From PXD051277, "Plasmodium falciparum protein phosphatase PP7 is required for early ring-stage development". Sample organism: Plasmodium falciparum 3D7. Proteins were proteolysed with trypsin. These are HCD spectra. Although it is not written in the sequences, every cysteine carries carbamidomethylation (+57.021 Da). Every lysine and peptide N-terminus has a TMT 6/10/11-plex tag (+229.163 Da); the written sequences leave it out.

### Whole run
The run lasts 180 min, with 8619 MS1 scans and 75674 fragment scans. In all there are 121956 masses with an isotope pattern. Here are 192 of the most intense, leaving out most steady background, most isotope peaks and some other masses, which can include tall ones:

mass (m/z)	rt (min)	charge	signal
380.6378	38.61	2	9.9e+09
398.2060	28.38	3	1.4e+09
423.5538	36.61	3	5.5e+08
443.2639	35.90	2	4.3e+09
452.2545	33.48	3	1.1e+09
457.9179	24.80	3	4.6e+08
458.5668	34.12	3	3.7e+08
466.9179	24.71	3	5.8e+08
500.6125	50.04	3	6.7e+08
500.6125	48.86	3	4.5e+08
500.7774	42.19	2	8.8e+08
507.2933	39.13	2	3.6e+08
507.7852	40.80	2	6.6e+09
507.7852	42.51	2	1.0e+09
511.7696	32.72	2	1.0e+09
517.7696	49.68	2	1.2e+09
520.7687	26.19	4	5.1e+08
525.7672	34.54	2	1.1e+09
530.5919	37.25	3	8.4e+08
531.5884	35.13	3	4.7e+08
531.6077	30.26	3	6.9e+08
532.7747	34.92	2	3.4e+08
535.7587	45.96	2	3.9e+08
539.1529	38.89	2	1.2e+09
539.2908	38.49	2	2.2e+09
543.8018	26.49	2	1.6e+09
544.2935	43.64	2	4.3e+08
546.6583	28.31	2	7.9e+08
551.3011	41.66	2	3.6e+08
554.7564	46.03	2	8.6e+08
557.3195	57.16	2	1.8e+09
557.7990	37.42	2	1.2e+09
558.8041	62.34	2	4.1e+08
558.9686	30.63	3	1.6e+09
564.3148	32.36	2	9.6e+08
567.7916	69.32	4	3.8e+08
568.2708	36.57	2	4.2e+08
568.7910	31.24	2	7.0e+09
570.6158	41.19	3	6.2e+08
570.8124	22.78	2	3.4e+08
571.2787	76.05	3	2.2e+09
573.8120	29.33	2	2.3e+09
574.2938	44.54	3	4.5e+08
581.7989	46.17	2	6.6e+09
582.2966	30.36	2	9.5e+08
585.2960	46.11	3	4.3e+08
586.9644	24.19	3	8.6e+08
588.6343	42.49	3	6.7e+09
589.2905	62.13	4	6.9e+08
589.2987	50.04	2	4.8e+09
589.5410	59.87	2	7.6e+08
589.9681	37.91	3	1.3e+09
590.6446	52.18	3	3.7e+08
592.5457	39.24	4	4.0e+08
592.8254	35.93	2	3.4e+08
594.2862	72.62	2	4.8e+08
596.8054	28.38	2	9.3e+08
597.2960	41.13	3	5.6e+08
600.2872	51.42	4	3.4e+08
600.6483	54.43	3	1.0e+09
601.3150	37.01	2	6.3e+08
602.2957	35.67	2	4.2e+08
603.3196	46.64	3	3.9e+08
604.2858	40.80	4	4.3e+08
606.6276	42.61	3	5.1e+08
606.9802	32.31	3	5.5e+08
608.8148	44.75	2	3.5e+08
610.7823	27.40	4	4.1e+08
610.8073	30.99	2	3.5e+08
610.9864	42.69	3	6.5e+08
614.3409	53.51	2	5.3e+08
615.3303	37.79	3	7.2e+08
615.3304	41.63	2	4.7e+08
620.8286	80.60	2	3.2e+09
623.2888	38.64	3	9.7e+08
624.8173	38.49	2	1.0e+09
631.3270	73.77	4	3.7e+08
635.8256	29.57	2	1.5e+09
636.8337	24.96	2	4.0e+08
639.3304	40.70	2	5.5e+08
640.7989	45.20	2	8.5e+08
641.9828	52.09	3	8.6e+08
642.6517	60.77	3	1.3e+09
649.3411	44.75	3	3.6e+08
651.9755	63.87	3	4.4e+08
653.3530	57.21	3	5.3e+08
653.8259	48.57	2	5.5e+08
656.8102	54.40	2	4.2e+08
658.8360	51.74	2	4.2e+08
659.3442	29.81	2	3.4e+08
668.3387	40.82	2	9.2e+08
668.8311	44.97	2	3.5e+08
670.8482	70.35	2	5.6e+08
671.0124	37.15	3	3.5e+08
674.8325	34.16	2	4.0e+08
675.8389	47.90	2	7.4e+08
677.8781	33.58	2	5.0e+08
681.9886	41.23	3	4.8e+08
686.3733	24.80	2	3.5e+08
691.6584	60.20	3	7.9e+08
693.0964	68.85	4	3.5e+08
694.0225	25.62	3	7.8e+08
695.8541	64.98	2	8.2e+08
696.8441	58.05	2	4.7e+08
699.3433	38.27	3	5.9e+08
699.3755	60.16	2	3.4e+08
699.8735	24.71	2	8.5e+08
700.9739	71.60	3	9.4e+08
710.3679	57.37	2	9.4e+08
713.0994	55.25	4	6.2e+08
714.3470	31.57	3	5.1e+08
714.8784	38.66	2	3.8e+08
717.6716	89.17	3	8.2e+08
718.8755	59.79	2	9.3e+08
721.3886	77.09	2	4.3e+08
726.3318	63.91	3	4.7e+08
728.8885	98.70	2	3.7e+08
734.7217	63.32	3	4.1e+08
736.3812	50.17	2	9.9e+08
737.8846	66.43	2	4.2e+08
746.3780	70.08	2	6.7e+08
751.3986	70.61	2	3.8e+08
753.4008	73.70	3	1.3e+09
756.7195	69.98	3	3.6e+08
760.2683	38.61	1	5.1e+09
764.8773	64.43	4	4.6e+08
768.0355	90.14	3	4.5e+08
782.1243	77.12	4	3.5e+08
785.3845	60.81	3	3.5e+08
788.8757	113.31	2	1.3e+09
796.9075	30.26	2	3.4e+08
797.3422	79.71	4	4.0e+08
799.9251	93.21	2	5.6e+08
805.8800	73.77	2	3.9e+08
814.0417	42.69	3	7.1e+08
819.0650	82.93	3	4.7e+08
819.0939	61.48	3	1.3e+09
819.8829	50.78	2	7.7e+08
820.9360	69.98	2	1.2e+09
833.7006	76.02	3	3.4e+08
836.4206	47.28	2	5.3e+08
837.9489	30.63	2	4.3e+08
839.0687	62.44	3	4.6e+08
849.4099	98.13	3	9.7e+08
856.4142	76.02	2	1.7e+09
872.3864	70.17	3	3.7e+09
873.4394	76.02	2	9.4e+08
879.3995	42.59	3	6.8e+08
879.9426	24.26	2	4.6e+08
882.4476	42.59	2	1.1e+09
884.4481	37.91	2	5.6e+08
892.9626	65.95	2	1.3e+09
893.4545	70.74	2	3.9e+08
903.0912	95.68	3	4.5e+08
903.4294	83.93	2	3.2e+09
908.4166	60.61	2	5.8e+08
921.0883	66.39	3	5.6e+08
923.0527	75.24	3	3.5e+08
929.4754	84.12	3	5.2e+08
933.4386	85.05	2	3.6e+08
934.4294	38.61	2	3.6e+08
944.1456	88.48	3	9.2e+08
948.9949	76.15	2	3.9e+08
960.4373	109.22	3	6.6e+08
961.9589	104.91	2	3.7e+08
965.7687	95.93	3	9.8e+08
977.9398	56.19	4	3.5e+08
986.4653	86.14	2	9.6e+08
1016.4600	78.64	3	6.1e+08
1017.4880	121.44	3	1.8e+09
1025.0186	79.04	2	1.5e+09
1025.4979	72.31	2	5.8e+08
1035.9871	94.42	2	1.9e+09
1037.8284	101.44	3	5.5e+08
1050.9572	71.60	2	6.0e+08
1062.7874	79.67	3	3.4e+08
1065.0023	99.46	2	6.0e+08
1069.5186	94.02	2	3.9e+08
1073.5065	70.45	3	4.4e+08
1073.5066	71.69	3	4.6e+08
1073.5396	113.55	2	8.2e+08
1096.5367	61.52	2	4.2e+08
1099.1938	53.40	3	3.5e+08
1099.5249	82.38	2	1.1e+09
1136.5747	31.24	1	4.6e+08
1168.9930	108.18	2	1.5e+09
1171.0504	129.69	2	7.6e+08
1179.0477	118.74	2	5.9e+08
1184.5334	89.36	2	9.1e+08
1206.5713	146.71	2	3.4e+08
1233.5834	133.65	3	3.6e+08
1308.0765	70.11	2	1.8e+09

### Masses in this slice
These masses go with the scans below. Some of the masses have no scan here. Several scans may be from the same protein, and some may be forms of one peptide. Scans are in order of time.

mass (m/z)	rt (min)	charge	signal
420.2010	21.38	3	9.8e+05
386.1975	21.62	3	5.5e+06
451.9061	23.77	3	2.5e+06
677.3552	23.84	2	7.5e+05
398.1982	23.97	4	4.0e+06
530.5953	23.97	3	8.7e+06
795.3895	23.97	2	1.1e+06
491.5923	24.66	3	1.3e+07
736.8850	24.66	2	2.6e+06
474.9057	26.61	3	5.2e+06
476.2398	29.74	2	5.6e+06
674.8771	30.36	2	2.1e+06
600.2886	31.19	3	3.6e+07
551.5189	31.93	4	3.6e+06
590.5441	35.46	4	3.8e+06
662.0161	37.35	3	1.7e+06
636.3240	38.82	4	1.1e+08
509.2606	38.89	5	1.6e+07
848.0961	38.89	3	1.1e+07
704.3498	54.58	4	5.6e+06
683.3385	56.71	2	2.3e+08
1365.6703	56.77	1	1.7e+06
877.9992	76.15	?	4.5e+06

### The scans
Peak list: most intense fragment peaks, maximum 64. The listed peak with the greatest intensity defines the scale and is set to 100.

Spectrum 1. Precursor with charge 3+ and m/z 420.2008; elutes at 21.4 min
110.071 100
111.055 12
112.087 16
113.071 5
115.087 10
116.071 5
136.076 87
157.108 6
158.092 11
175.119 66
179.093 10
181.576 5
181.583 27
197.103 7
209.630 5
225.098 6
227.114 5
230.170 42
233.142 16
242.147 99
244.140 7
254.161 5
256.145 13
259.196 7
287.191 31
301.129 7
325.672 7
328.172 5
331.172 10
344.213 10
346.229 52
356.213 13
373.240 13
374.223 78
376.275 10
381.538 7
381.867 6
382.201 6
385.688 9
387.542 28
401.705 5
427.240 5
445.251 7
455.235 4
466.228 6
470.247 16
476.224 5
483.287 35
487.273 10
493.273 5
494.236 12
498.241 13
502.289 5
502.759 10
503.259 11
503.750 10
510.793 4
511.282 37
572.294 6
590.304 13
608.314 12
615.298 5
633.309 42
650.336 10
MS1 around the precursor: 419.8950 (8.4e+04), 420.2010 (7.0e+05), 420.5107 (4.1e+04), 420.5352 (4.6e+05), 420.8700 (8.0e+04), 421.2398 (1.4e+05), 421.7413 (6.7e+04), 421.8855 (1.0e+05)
Peptide matches:
  GSHYS[Phospho]SRR: 65%
  GSHYSS[Phospho]RR: 30%
The fragments leave the site open.
From: RNA-binding protein, putative (PF3D7_1110400, Q8IIQ7)
Peak assignments for the first candidate:
110.071	Imm-H
136.076	Imm-Y
374.223	b2
175.119	y1
346.229	a2
230.170	cleaved tag
511.282	b3
483.287	a3
287.191	b1
387.542	precursor-98^3
112.087	Imm-R-17
356.213	b2-18
256.145	b3^2
158.092	y1-17
487.273	y4-98
650.336	y5-98
301.129	internal HY
259.196	a1
197.103	internal SH-28
325.672	y5-98^2
244.140	y4-98^2
157.108	y1-18
225.098	internal SH
493.273	b3-18
209.630	y3^2

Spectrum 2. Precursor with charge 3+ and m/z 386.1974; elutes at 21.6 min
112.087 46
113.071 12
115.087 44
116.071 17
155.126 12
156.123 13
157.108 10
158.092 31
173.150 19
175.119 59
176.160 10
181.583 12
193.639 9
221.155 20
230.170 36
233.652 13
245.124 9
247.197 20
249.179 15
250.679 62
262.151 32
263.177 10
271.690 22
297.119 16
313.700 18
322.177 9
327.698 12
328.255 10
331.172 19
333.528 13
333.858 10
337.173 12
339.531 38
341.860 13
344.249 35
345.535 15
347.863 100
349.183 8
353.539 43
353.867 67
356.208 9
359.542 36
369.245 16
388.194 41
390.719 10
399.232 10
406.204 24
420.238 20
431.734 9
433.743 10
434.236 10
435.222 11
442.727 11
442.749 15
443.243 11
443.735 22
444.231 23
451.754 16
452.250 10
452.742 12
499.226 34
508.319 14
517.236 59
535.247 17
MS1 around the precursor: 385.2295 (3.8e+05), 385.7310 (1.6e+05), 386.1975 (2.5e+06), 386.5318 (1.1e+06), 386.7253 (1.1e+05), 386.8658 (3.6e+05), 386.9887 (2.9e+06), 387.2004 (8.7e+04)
Peptide matches:
  RREGS[Phospho]SR: 80%
From: RNA-binding protein, putative (PF3D7_1110400, Q8IIQ7), if the peptide is right
Peak assignments:
175.119	y1
517.236	y5-98
112.087	Imm-R-17
353.539	precursor-98^3
388.194	y4-98
230.170	cleaved tag
262.151	y2
158.092	y1-17
271.690	b2^2
331.172	y3-98
442.749	b6-98^2
337.173	y6-98^2
327.698	b3-17^2
157.108	y1-18
263.177	b2-17^2
399.232	b5-98^2
356.208	b4-17^2
245.124	y2-17
193.639	b1^2

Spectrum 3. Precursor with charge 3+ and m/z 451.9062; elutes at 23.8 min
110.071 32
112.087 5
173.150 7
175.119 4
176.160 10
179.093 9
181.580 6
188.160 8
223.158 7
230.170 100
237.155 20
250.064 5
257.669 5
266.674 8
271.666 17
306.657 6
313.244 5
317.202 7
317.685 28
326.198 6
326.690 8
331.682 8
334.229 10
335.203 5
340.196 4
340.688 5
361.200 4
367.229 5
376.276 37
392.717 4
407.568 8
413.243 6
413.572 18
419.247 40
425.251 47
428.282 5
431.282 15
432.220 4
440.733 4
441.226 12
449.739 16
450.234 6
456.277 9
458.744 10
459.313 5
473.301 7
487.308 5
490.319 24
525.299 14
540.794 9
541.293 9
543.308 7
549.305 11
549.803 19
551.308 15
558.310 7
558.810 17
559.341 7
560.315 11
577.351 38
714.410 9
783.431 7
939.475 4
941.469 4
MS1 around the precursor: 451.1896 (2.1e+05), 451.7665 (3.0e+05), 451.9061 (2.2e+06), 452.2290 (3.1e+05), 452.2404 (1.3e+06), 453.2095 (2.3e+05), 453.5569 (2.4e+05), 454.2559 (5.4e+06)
Peptide matches:
  SRS[Phospho]HSNK: 99%
From: RNA-binding protein, putative (PF3D7_1110400, Q8IIQ7)
Peak assignments:
230.170	cleaved tag
419.247	precursor-98^3
577.351	y3
376.276	y1
110.071	Imm-H
490.319	y2
237.155	b2^2
271.666	b3-98^2
714.410	y4
456.277	b2-17
317.202	b1
783.431	y5-98
473.301	b2
559.341	y3-18
112.087	Imm-R-17
440.733	b6-98^2
340.196	b4-98^2

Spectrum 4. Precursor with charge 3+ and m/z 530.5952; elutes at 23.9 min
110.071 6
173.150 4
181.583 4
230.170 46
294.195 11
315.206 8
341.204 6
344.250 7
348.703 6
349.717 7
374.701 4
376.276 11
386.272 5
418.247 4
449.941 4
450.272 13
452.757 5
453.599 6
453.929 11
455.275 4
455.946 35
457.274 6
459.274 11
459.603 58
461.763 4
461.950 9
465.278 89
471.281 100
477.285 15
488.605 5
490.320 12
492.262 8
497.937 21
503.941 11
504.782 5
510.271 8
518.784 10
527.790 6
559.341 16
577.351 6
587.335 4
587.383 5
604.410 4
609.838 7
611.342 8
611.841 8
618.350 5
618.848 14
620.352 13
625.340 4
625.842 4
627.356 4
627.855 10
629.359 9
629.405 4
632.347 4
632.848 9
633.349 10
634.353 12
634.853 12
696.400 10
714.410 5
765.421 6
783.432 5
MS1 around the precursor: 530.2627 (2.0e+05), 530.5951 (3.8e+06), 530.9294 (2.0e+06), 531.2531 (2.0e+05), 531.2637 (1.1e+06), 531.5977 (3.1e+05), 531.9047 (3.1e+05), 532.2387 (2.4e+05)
Peptide matches:
  RSRS[Phospho]HS[Phospho]NK: 85%
From: RNA-binding protein, putative (PF3D7_1110400, Q8IIQ7)
Peak assignments:
230.170	cleaved tag
497.937	precursor-98^3
559.341	y3-98
490.320	y2
376.276	y1
696.400	y4-98
315.206	b3^2
349.717	b4-98^2
348.703	y4-98^2
110.071	Imm-H
386.272	b1
418.247	b5-98^2
629.405	b3

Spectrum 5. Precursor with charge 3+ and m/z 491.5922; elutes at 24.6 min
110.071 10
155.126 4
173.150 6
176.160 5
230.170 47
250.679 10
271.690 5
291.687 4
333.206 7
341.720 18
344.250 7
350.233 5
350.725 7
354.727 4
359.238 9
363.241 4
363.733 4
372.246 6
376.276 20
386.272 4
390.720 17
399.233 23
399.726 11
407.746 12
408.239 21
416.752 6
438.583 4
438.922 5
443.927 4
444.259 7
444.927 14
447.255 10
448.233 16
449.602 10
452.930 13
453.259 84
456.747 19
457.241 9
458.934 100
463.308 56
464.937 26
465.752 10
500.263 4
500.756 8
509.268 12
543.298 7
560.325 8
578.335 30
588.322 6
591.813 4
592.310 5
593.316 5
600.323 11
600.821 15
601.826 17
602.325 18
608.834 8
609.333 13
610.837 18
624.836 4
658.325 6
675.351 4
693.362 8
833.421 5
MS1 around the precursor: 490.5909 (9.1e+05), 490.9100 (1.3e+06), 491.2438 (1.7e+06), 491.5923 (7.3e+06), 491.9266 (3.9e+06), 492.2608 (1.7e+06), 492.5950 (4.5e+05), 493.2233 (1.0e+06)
Peptide matches:
  RRGT[Phospho]DDSK: 99%
From: RNA-binding protein, putative (PF3D7_1110400, Q8IIQ7)
Peak assignments:
458.934	precursor-98^3
463.308	y2
230.170	cleaved tag
578.335	y3
399.233	b5-98^2
376.276	y1
456.747	b6-98^2
341.720	b4-98^2
693.362	y4
560.325	y3-18
271.690	b2^2
833.421	y6-98
500.263	b7-98^2
386.272	b1
291.687	b3-17^2
675.351	y4-18

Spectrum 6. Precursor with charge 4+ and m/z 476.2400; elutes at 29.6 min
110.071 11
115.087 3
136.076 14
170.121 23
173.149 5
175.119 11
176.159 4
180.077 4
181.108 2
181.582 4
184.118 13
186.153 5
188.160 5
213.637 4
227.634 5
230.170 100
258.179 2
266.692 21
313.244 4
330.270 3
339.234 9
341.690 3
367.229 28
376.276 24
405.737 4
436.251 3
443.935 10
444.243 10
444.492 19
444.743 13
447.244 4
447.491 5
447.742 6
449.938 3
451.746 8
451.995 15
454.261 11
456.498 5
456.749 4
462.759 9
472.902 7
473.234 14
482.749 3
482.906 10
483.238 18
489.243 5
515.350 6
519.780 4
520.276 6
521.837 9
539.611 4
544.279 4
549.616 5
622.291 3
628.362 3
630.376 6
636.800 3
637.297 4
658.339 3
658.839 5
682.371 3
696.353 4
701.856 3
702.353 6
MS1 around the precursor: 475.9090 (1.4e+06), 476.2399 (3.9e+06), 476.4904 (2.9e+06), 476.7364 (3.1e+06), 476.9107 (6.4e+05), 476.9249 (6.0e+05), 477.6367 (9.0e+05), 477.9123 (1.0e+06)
Peptide matches:
  HSS[Phospho]SRNNYDRK: 60%
  HSSS[Phospho]RNNYDRK: 35%
The fragments leave the site open.
From: RNA-binding protein, putative (PF3D7_1110400, Q8IIQ7)
Peak assignments for the first candidate:
230.170	cleaved tag
367.229	b1
376.276	y1
266.692	y2^2
451.995	precursor-98^4 13C
136.076	Imm-Y
184.118	b1^2
110.071	Imm-H
454.261	b2
339.234	a1
462.759	y5^2
451.746	precursor-98^4
630.376	y3-17
515.350	y2-17
227.634	b2^2
405.737	y4^2
519.780	y6^2
637.297	b9-98^2 13C
636.800	b9-98^2
436.251	b2-18
258.179	y2-17^2

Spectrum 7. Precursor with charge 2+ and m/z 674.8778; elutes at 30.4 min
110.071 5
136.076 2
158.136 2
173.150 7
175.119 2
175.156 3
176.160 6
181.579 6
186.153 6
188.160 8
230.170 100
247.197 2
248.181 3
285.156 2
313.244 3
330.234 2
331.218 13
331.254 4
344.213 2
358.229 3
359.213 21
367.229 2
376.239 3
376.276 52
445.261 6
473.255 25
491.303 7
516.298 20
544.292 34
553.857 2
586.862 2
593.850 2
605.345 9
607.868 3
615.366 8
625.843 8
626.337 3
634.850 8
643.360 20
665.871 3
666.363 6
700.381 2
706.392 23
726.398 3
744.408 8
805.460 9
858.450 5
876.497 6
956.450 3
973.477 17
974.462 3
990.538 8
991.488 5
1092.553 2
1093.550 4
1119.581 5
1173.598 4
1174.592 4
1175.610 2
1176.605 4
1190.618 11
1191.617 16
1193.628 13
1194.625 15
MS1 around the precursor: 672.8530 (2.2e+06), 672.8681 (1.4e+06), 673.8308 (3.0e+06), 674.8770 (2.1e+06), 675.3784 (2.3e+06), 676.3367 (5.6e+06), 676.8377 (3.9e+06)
Peptide matches:
  ENAVTNDK: 99%
From: RNA-binding protein, putative (PF3D7_1110400, Q8IIQ7)
Peak assignments:
230.170	cleaved tag
376.276	y1
544.292	b3
473.255	b2
706.392	y4
359.213	b1
643.360	b4
516.298	a3
973.477	b7
331.218	a1
805.460	y5
605.345	y3
990.538	y7
615.366	a4
744.408	b5
491.303	y2
445.261	a2
876.497	y6
666.363	precursor-17^2
858.450	b6
956.450	b7-17
665.871	precursor-18^2
726.398	b5-18
626.337	b4-17
285.156	internal NAV

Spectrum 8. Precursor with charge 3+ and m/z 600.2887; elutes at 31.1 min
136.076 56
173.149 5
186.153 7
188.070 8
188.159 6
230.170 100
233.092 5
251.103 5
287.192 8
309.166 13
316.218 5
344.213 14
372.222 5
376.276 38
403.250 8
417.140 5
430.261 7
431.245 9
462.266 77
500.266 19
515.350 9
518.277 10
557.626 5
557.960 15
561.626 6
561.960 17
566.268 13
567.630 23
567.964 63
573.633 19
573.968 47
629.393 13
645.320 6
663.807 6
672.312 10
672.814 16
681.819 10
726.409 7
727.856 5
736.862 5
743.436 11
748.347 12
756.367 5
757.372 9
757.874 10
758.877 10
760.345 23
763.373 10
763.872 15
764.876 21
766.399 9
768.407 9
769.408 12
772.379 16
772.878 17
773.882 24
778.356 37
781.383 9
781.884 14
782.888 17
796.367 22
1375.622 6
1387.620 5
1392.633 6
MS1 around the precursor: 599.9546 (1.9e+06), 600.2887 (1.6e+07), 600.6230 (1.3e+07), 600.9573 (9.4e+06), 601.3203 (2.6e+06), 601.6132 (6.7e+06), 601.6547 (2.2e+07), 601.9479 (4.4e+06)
Peptide matches:
  GGSS[Phospho]YDYNNRK: 55%
  GGSSYDY[Phospho]NNRK: 35%
The fragments leave the site open.
From: RNA-binding protein, putative (PF3D7_1110400, Q8IIQ7)
Peak assignments for the first candidate:
230.170	cleaved tag
462.266	y5^2
136.076	Imm-Y
376.276	y1
778.356	b6-98
567.630	precursor-98^3
500.266	b4-98
344.213	b2
629.393	y3-17
743.436	y4-17
515.350	y2-17
431.245	b3
287.192	b1
403.250	a3
316.218	a2
372.222	y4-17^2

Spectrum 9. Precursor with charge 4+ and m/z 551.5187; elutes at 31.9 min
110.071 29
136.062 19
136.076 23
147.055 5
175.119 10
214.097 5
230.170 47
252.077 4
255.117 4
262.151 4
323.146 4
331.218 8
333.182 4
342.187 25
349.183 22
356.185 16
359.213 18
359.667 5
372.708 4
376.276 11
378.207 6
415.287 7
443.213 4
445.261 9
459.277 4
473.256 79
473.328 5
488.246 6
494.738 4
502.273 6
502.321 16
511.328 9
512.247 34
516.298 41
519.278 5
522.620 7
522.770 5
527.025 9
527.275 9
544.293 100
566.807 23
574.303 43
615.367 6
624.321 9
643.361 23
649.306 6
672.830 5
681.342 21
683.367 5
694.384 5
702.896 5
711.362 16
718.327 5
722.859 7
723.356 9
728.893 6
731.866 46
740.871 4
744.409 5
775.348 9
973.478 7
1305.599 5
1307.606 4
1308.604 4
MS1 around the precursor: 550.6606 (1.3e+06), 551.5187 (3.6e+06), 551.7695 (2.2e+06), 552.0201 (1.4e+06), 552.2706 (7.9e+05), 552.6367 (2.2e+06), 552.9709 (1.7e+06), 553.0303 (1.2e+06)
Relative to scan 7, the neutral mass is about 854.30 Da heavier. Recurring here: that scan's b1, b2, b3, b4, b5 and b7.
Peptide matches:
  ENAVTNDKGS[Phospho]HYSSR: 99%
From: RNA-binding protein, putative (PF3D7_1110400, Q8IIQ7)
Peak assignments:
544.293	b3
473.256	b2
230.170	cleaved tag
731.866	y11-98^2
516.298	a3
512.247	y4
110.071	Imm-H
566.807	y8-98^2
136.076	Imm-Y
643.361	b4
349.183	y3
681.342	y10-98^2
359.213	b1
175.119	y1
775.348	y7-98
527.275	precursor-98^4 13C
445.261	a2
624.321	y9-98^2
527.025	precursor-98^4
331.218	a1
973.478	b7
415.287	internal KG
728.893	b10-98^2
615.367	a4
649.306	y5
744.409	b5
694.384	b9^2
718.327	y6-98
359.667	y6-98^2
262.151	y2

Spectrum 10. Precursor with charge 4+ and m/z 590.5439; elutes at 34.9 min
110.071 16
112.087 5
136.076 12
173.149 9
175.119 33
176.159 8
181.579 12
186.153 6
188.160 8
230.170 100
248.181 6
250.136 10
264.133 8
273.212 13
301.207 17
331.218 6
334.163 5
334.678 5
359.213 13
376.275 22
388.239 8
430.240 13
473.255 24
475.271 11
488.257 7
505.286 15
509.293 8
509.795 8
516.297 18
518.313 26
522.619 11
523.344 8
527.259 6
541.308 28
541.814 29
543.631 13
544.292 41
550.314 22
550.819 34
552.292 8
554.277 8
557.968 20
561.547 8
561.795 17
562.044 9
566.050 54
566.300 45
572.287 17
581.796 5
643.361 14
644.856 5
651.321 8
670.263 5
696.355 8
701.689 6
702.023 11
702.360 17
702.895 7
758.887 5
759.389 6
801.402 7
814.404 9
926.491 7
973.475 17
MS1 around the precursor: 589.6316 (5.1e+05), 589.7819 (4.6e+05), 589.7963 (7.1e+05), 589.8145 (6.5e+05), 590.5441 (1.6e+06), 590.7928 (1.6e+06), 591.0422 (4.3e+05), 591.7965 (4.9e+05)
Compared with scan 9, the neutral mass is about 156.10 Da heavier. Shared peaks include that scan's b1, b2, b3, b4, b7 and y1. Moved by the same mass: scan 9's y3 to 505.286 (y4 here).
Peptide matches:
  ENAVTNDKGS[Phospho]HYSSRR: 99%
From: RNA-binding protein, putative (PF3D7_1110400, Q8IIQ7)
Peak assignments:
230.170	cleaved tag
566.050	precursor-98^4
566.300	precursor-98^4 13C
544.292	b3
175.119	y1
473.255	b2
516.297	a3
973.475	b7
110.071	Imm-H
505.286	y4
643.361	b4
359.213	b1
136.076	Imm-Y
651.321	y5-17
488.257	y4-17
759.389	y11-98^2
331.218	y2
112.087	Imm-R-17
334.678	y5^2
644.856	y9-98^2

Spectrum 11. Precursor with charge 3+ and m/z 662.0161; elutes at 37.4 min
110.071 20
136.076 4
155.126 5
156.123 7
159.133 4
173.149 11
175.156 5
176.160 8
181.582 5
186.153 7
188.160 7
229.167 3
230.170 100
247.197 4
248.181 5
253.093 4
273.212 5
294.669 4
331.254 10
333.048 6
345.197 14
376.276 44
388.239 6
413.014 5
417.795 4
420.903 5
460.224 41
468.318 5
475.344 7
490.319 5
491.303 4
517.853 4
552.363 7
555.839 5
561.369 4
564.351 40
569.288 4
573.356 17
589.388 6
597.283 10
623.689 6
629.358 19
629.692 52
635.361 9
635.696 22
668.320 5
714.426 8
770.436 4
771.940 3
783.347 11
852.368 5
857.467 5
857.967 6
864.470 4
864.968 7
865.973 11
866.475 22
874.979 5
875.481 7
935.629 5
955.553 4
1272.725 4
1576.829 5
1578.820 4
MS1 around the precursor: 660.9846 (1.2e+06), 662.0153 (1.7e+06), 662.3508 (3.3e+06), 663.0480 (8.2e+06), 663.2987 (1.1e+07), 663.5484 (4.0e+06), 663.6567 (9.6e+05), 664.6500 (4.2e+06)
Peptide matches:
  DDHADS[Phospho]VTTKK: 99%
From: RNA-binding protein, putative (PF3D7_1110400, Q8IIQ7)
Peak assignments:
230.170	cleaved tag
376.276	y1
460.224	b2
110.071	Imm-H
629.358	precursor-98^3
345.197	b1
783.347	b5
597.283	b3
552.363	y6-98^2
935.629	y4
668.320	b4
852.368	b6-98
468.318	y4^2
517.853	y5^2
417.795	y3^2
569.288	a3

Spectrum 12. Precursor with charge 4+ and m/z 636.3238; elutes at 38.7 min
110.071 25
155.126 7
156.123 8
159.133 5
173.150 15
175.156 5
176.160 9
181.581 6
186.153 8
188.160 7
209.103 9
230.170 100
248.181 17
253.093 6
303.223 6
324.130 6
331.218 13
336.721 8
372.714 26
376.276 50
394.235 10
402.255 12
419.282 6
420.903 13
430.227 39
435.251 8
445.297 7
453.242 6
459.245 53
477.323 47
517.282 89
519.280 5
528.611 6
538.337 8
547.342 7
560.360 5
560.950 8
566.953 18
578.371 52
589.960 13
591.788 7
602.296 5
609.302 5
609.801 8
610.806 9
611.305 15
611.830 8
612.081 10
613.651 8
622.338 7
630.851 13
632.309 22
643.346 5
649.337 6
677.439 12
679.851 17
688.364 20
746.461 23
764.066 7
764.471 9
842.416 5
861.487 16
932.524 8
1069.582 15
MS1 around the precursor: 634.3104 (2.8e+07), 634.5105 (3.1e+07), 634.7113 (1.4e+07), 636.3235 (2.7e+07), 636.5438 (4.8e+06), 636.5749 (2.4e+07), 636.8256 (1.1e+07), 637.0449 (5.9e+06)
Peptide matches:
  TADDRKDDHADS[Phospho]VTTK: 99%
From: RNA-binding protein, putative (PF3D7_1110400, Q8IIQ7)
Peak assignments:
230.170	cleaved tag
517.282	b3
459.245	b8^3
578.371	y3
376.276	y1
477.323	y2
110.071	Imm-H
746.461	y5-98
632.309	b4
688.364	b8^2
566.953	b11^3
679.851	b8-17^2
861.487	y6-98
1069.582	y8-98
331.218	b1
420.903	b7^3
630.851	b7^2
402.255	b2
677.439	y4
612.081	precursor-98^4 13C
209.103	internal HA
611.830	precursor-98^4
932.524	y7-98
622.338	b7-17^2
253.093	internal DH
303.223	a1
528.611	b10^3
324.130	internal DHA
560.360	y3-18

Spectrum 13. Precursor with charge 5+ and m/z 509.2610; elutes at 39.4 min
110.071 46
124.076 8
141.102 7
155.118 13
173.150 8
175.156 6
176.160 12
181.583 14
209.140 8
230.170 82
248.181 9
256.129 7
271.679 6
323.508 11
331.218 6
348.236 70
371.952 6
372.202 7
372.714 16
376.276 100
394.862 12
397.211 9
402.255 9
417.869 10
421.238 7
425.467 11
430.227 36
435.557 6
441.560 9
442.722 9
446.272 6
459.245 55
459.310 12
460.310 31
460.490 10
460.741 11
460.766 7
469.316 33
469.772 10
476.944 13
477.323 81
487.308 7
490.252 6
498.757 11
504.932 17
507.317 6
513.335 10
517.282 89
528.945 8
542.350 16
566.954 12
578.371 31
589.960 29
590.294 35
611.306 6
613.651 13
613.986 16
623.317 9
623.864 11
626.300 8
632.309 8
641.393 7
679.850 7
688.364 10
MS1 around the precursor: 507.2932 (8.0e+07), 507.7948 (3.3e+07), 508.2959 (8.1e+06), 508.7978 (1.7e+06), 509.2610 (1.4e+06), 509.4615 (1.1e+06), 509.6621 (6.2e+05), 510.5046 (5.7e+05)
Same neutral mass as scan 12, at another charge. Shared peaks include that scan's b3, b4, b8^2, b8^3, b11^3, y1, y2 and y3.
Peptide matches:
  TADDRKDDHADS[Phospho]VTTK: 98%
From: RNA-binding protein, putative (PF3D7_1110400, Q8IIQ7)
Peak assignments:
376.276	y1
517.282	b3
230.170	cleaved tag
477.323	y2
459.245	b8^3
110.071	Imm-H
578.371	y3
504.932	b9^3
566.954	b11^3
459.310	y2-18
688.364	b8^2
402.255	b2
632.309	b4
679.850	b8-17^2
331.218	b1

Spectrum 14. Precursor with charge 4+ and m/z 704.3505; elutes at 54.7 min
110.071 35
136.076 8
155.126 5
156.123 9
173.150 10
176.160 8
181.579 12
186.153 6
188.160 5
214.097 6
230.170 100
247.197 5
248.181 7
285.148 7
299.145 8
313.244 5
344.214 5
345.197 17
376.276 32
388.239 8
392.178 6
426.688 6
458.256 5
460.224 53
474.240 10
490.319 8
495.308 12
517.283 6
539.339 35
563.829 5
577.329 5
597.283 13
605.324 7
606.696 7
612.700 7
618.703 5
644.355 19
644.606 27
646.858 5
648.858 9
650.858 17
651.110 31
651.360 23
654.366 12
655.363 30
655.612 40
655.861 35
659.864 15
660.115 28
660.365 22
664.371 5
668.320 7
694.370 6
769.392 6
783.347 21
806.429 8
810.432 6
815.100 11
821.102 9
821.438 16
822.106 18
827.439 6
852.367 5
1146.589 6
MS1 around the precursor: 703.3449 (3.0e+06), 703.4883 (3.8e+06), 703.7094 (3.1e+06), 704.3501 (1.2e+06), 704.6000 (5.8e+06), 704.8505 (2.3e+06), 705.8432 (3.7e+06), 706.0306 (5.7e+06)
Relative to scan 11, this peptide measures about 830.35 Da heavier. Shared peaks include scan 11's b1, b2, b3, b4, b5 and y1.
Peptide matches:
  DDHADS[Phospho]VT[Phospho]TKKDDYK: 55%
  DDHADS[Phospho]VTT[Phospho]KKDDYK: 40%
The fragments leave the site open.
From: RNA-binding protein, putative (PF3D7_1110400, Q8IIQ7)
Peak assignments for the first candidate:
230.170	cleaved tag
460.224	b2
539.339	y2
110.071	Imm-H
376.276	y1
783.347	b5
345.197	b1
597.283	b3
654.366	y3
495.308	y6^3
136.076	Imm-Y
299.145	b3^2
668.320	b4
426.688	b6-98^2
392.178	b5^2
769.392	y4
563.829	y5^2
852.367	b6-98

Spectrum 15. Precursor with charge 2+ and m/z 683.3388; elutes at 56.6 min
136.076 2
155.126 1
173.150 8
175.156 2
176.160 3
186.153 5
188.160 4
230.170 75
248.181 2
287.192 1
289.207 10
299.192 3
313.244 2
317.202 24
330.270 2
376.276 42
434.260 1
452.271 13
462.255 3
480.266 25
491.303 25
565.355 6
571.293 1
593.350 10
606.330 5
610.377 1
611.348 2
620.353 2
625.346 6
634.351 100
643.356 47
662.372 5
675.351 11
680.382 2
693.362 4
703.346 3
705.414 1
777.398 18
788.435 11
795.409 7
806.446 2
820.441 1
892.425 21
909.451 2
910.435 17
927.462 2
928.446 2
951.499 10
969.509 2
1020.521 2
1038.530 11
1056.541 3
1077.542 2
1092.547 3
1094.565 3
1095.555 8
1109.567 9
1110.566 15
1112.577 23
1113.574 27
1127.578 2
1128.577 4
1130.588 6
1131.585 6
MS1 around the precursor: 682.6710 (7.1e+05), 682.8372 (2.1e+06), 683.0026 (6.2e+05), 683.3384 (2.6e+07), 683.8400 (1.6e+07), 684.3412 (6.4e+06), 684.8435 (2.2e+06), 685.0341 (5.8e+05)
Peptide matches:
  SYIS[Phospho]DDK: 99%
From: RNA-binding protein, putative (PF3D7_1110400, Q8IIQ7)
Peak assignments:
634.351	precursor-98^2
230.170	cleaved tag
376.276	y1
480.266	b2
491.303	y2
317.202	b1
892.425	b6-98
777.398	b5-98
452.271	a2
788.435	y5-98
675.351	y4-98
593.350	b3
951.499	y6-98
289.207	a1
565.355	a3
662.372	b4-98
606.330	y3
462.255	b2-18
136.076	Imm-Y

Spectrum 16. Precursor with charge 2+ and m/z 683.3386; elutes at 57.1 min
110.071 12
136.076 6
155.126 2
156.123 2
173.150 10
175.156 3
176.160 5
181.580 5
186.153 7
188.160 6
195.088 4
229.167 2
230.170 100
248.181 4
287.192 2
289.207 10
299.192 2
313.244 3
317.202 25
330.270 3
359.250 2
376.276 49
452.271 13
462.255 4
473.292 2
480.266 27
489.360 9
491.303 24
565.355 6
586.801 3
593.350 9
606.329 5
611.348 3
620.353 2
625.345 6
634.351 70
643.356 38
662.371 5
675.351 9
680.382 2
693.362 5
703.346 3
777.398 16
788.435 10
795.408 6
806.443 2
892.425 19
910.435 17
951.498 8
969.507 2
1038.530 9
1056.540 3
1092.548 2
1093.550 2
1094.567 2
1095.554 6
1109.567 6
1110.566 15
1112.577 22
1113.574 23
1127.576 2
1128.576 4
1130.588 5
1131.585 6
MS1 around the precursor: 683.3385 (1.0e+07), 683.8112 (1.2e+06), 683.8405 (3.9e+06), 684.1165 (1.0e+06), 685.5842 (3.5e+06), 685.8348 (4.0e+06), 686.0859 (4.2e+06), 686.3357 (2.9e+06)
The same precursor as scan 15. The peaks in common include that scan's b1, b2, b3, y1, y2 and y3.
Peptide matches:
  SYIS[Phospho]DDK: 99%
From: RNA-binding protein, putative (PF3D7_1110400, Q8IIQ7)
Peak assignments:
230.170	cleaved tag
634.351	precursor-98^2
376.276	y1
480.266	b2
317.202	b1
491.303	y2
892.425	b6-98
777.398	b5-98
452.271	a2
788.435	y5-98
289.207	a1
675.351	y4-98
593.350	b3
951.498	y6-98
136.076	Imm-Y
565.355	a3
606.329	y3
662.371	b4-98
462.255	b2-18
359.250	y1-17
473.292	y2-18

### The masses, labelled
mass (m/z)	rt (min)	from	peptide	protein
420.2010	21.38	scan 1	GSHYS[Phospho]SRR (site uncertain)	RNA-binding protein, putative (Q8IIQ7)
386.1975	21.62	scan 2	RREGS[Phospho]SR (uncertain)	RNA-binding protein, putative (Q8IIQ7), if the peptide is right
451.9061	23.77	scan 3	SRS[Phospho]HSNK	RNA-binding protein, putative (Q8IIQ7)
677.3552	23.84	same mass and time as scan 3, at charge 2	SRS[Phospho]HSNK	RNA-binding protein, putative (Q8IIQ7)
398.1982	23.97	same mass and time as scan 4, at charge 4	RSRS[Phospho]HS[Phospho]NK	RNA-binding protein, putative (Q8IIQ7)
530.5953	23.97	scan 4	RSRS[Phospho]HS[Phospho]NK	RNA-binding protein, putative (Q8IIQ7)
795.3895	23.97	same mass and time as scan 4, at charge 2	RSRS[Phospho]HS[Phospho]NK	RNA-binding protein, putative (Q8IIQ7)
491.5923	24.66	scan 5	RRGT[Phospho]DDSK	RNA-binding protein, putative (Q8IIQ7)
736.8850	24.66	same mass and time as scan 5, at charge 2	RRGT[Phospho]DDSK	RNA-binding protein, putative (Q8IIQ7)
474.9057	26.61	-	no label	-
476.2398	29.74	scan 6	HSS[Phospho]SRNNYDRK (site uncertain)	RNA-binding protein, putative (Q8IIQ7)
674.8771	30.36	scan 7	ENAVTNDK	RNA-binding protein, putative (Q8IIQ7)
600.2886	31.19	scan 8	GGSS[Phospho]YDYNNRK (site uncertain)	RNA-binding protein, putative (Q8IIQ7)
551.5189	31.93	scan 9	ENAVTNDKGS[Phospho]HYSSR	RNA-binding protein, putative (Q8IIQ7)
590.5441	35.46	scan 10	ENAVTNDKGS[Phospho]HYSSRR	RNA-binding protein, putative (Q8IIQ7)
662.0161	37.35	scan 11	DDHADS[Phospho]VTTKK	RNA-binding protein, putative (Q8IIQ7)
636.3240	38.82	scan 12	TADDRKDDHADS[Phospho]VTTK	RNA-binding protein, putative (Q8IIQ7)
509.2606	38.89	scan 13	TADDRKDDHADS[Phospho]VTTK	RNA-binding protein, putative (Q8IIQ7)
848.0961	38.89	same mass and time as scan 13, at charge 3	TADDRKDDHADS[Phospho]VTTK	RNA-binding protein, putative (Q8IIQ7)
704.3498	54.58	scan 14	DDHADS[Phospho]VT[Phospho]TKKDDYK (site uncertain)	RNA-binding protein, putative (Q8IIQ7)
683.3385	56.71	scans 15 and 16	SYIS[Phospho]DDK	RNA-binding protein, putative (Q8IIQ7)
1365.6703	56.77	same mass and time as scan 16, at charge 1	SYIS[Phospho]DDK	RNA-binding protein, putative (Q8IIQ7)
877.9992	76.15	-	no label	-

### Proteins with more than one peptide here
- Scans 1, 3, 4, 5, 6, 7, 8, 9, 10, 11, 12, 13, 14, 15 and 16: 13 peptides of RNA-binding protein, putative (PF3D7_1110400, Q8IIQ7). These scans cover residues 1078-1100, 1246-1274, 1281-1291, 1298-1308 and 1325-1331 of its 1483 residues. Scan 2 may belong here too.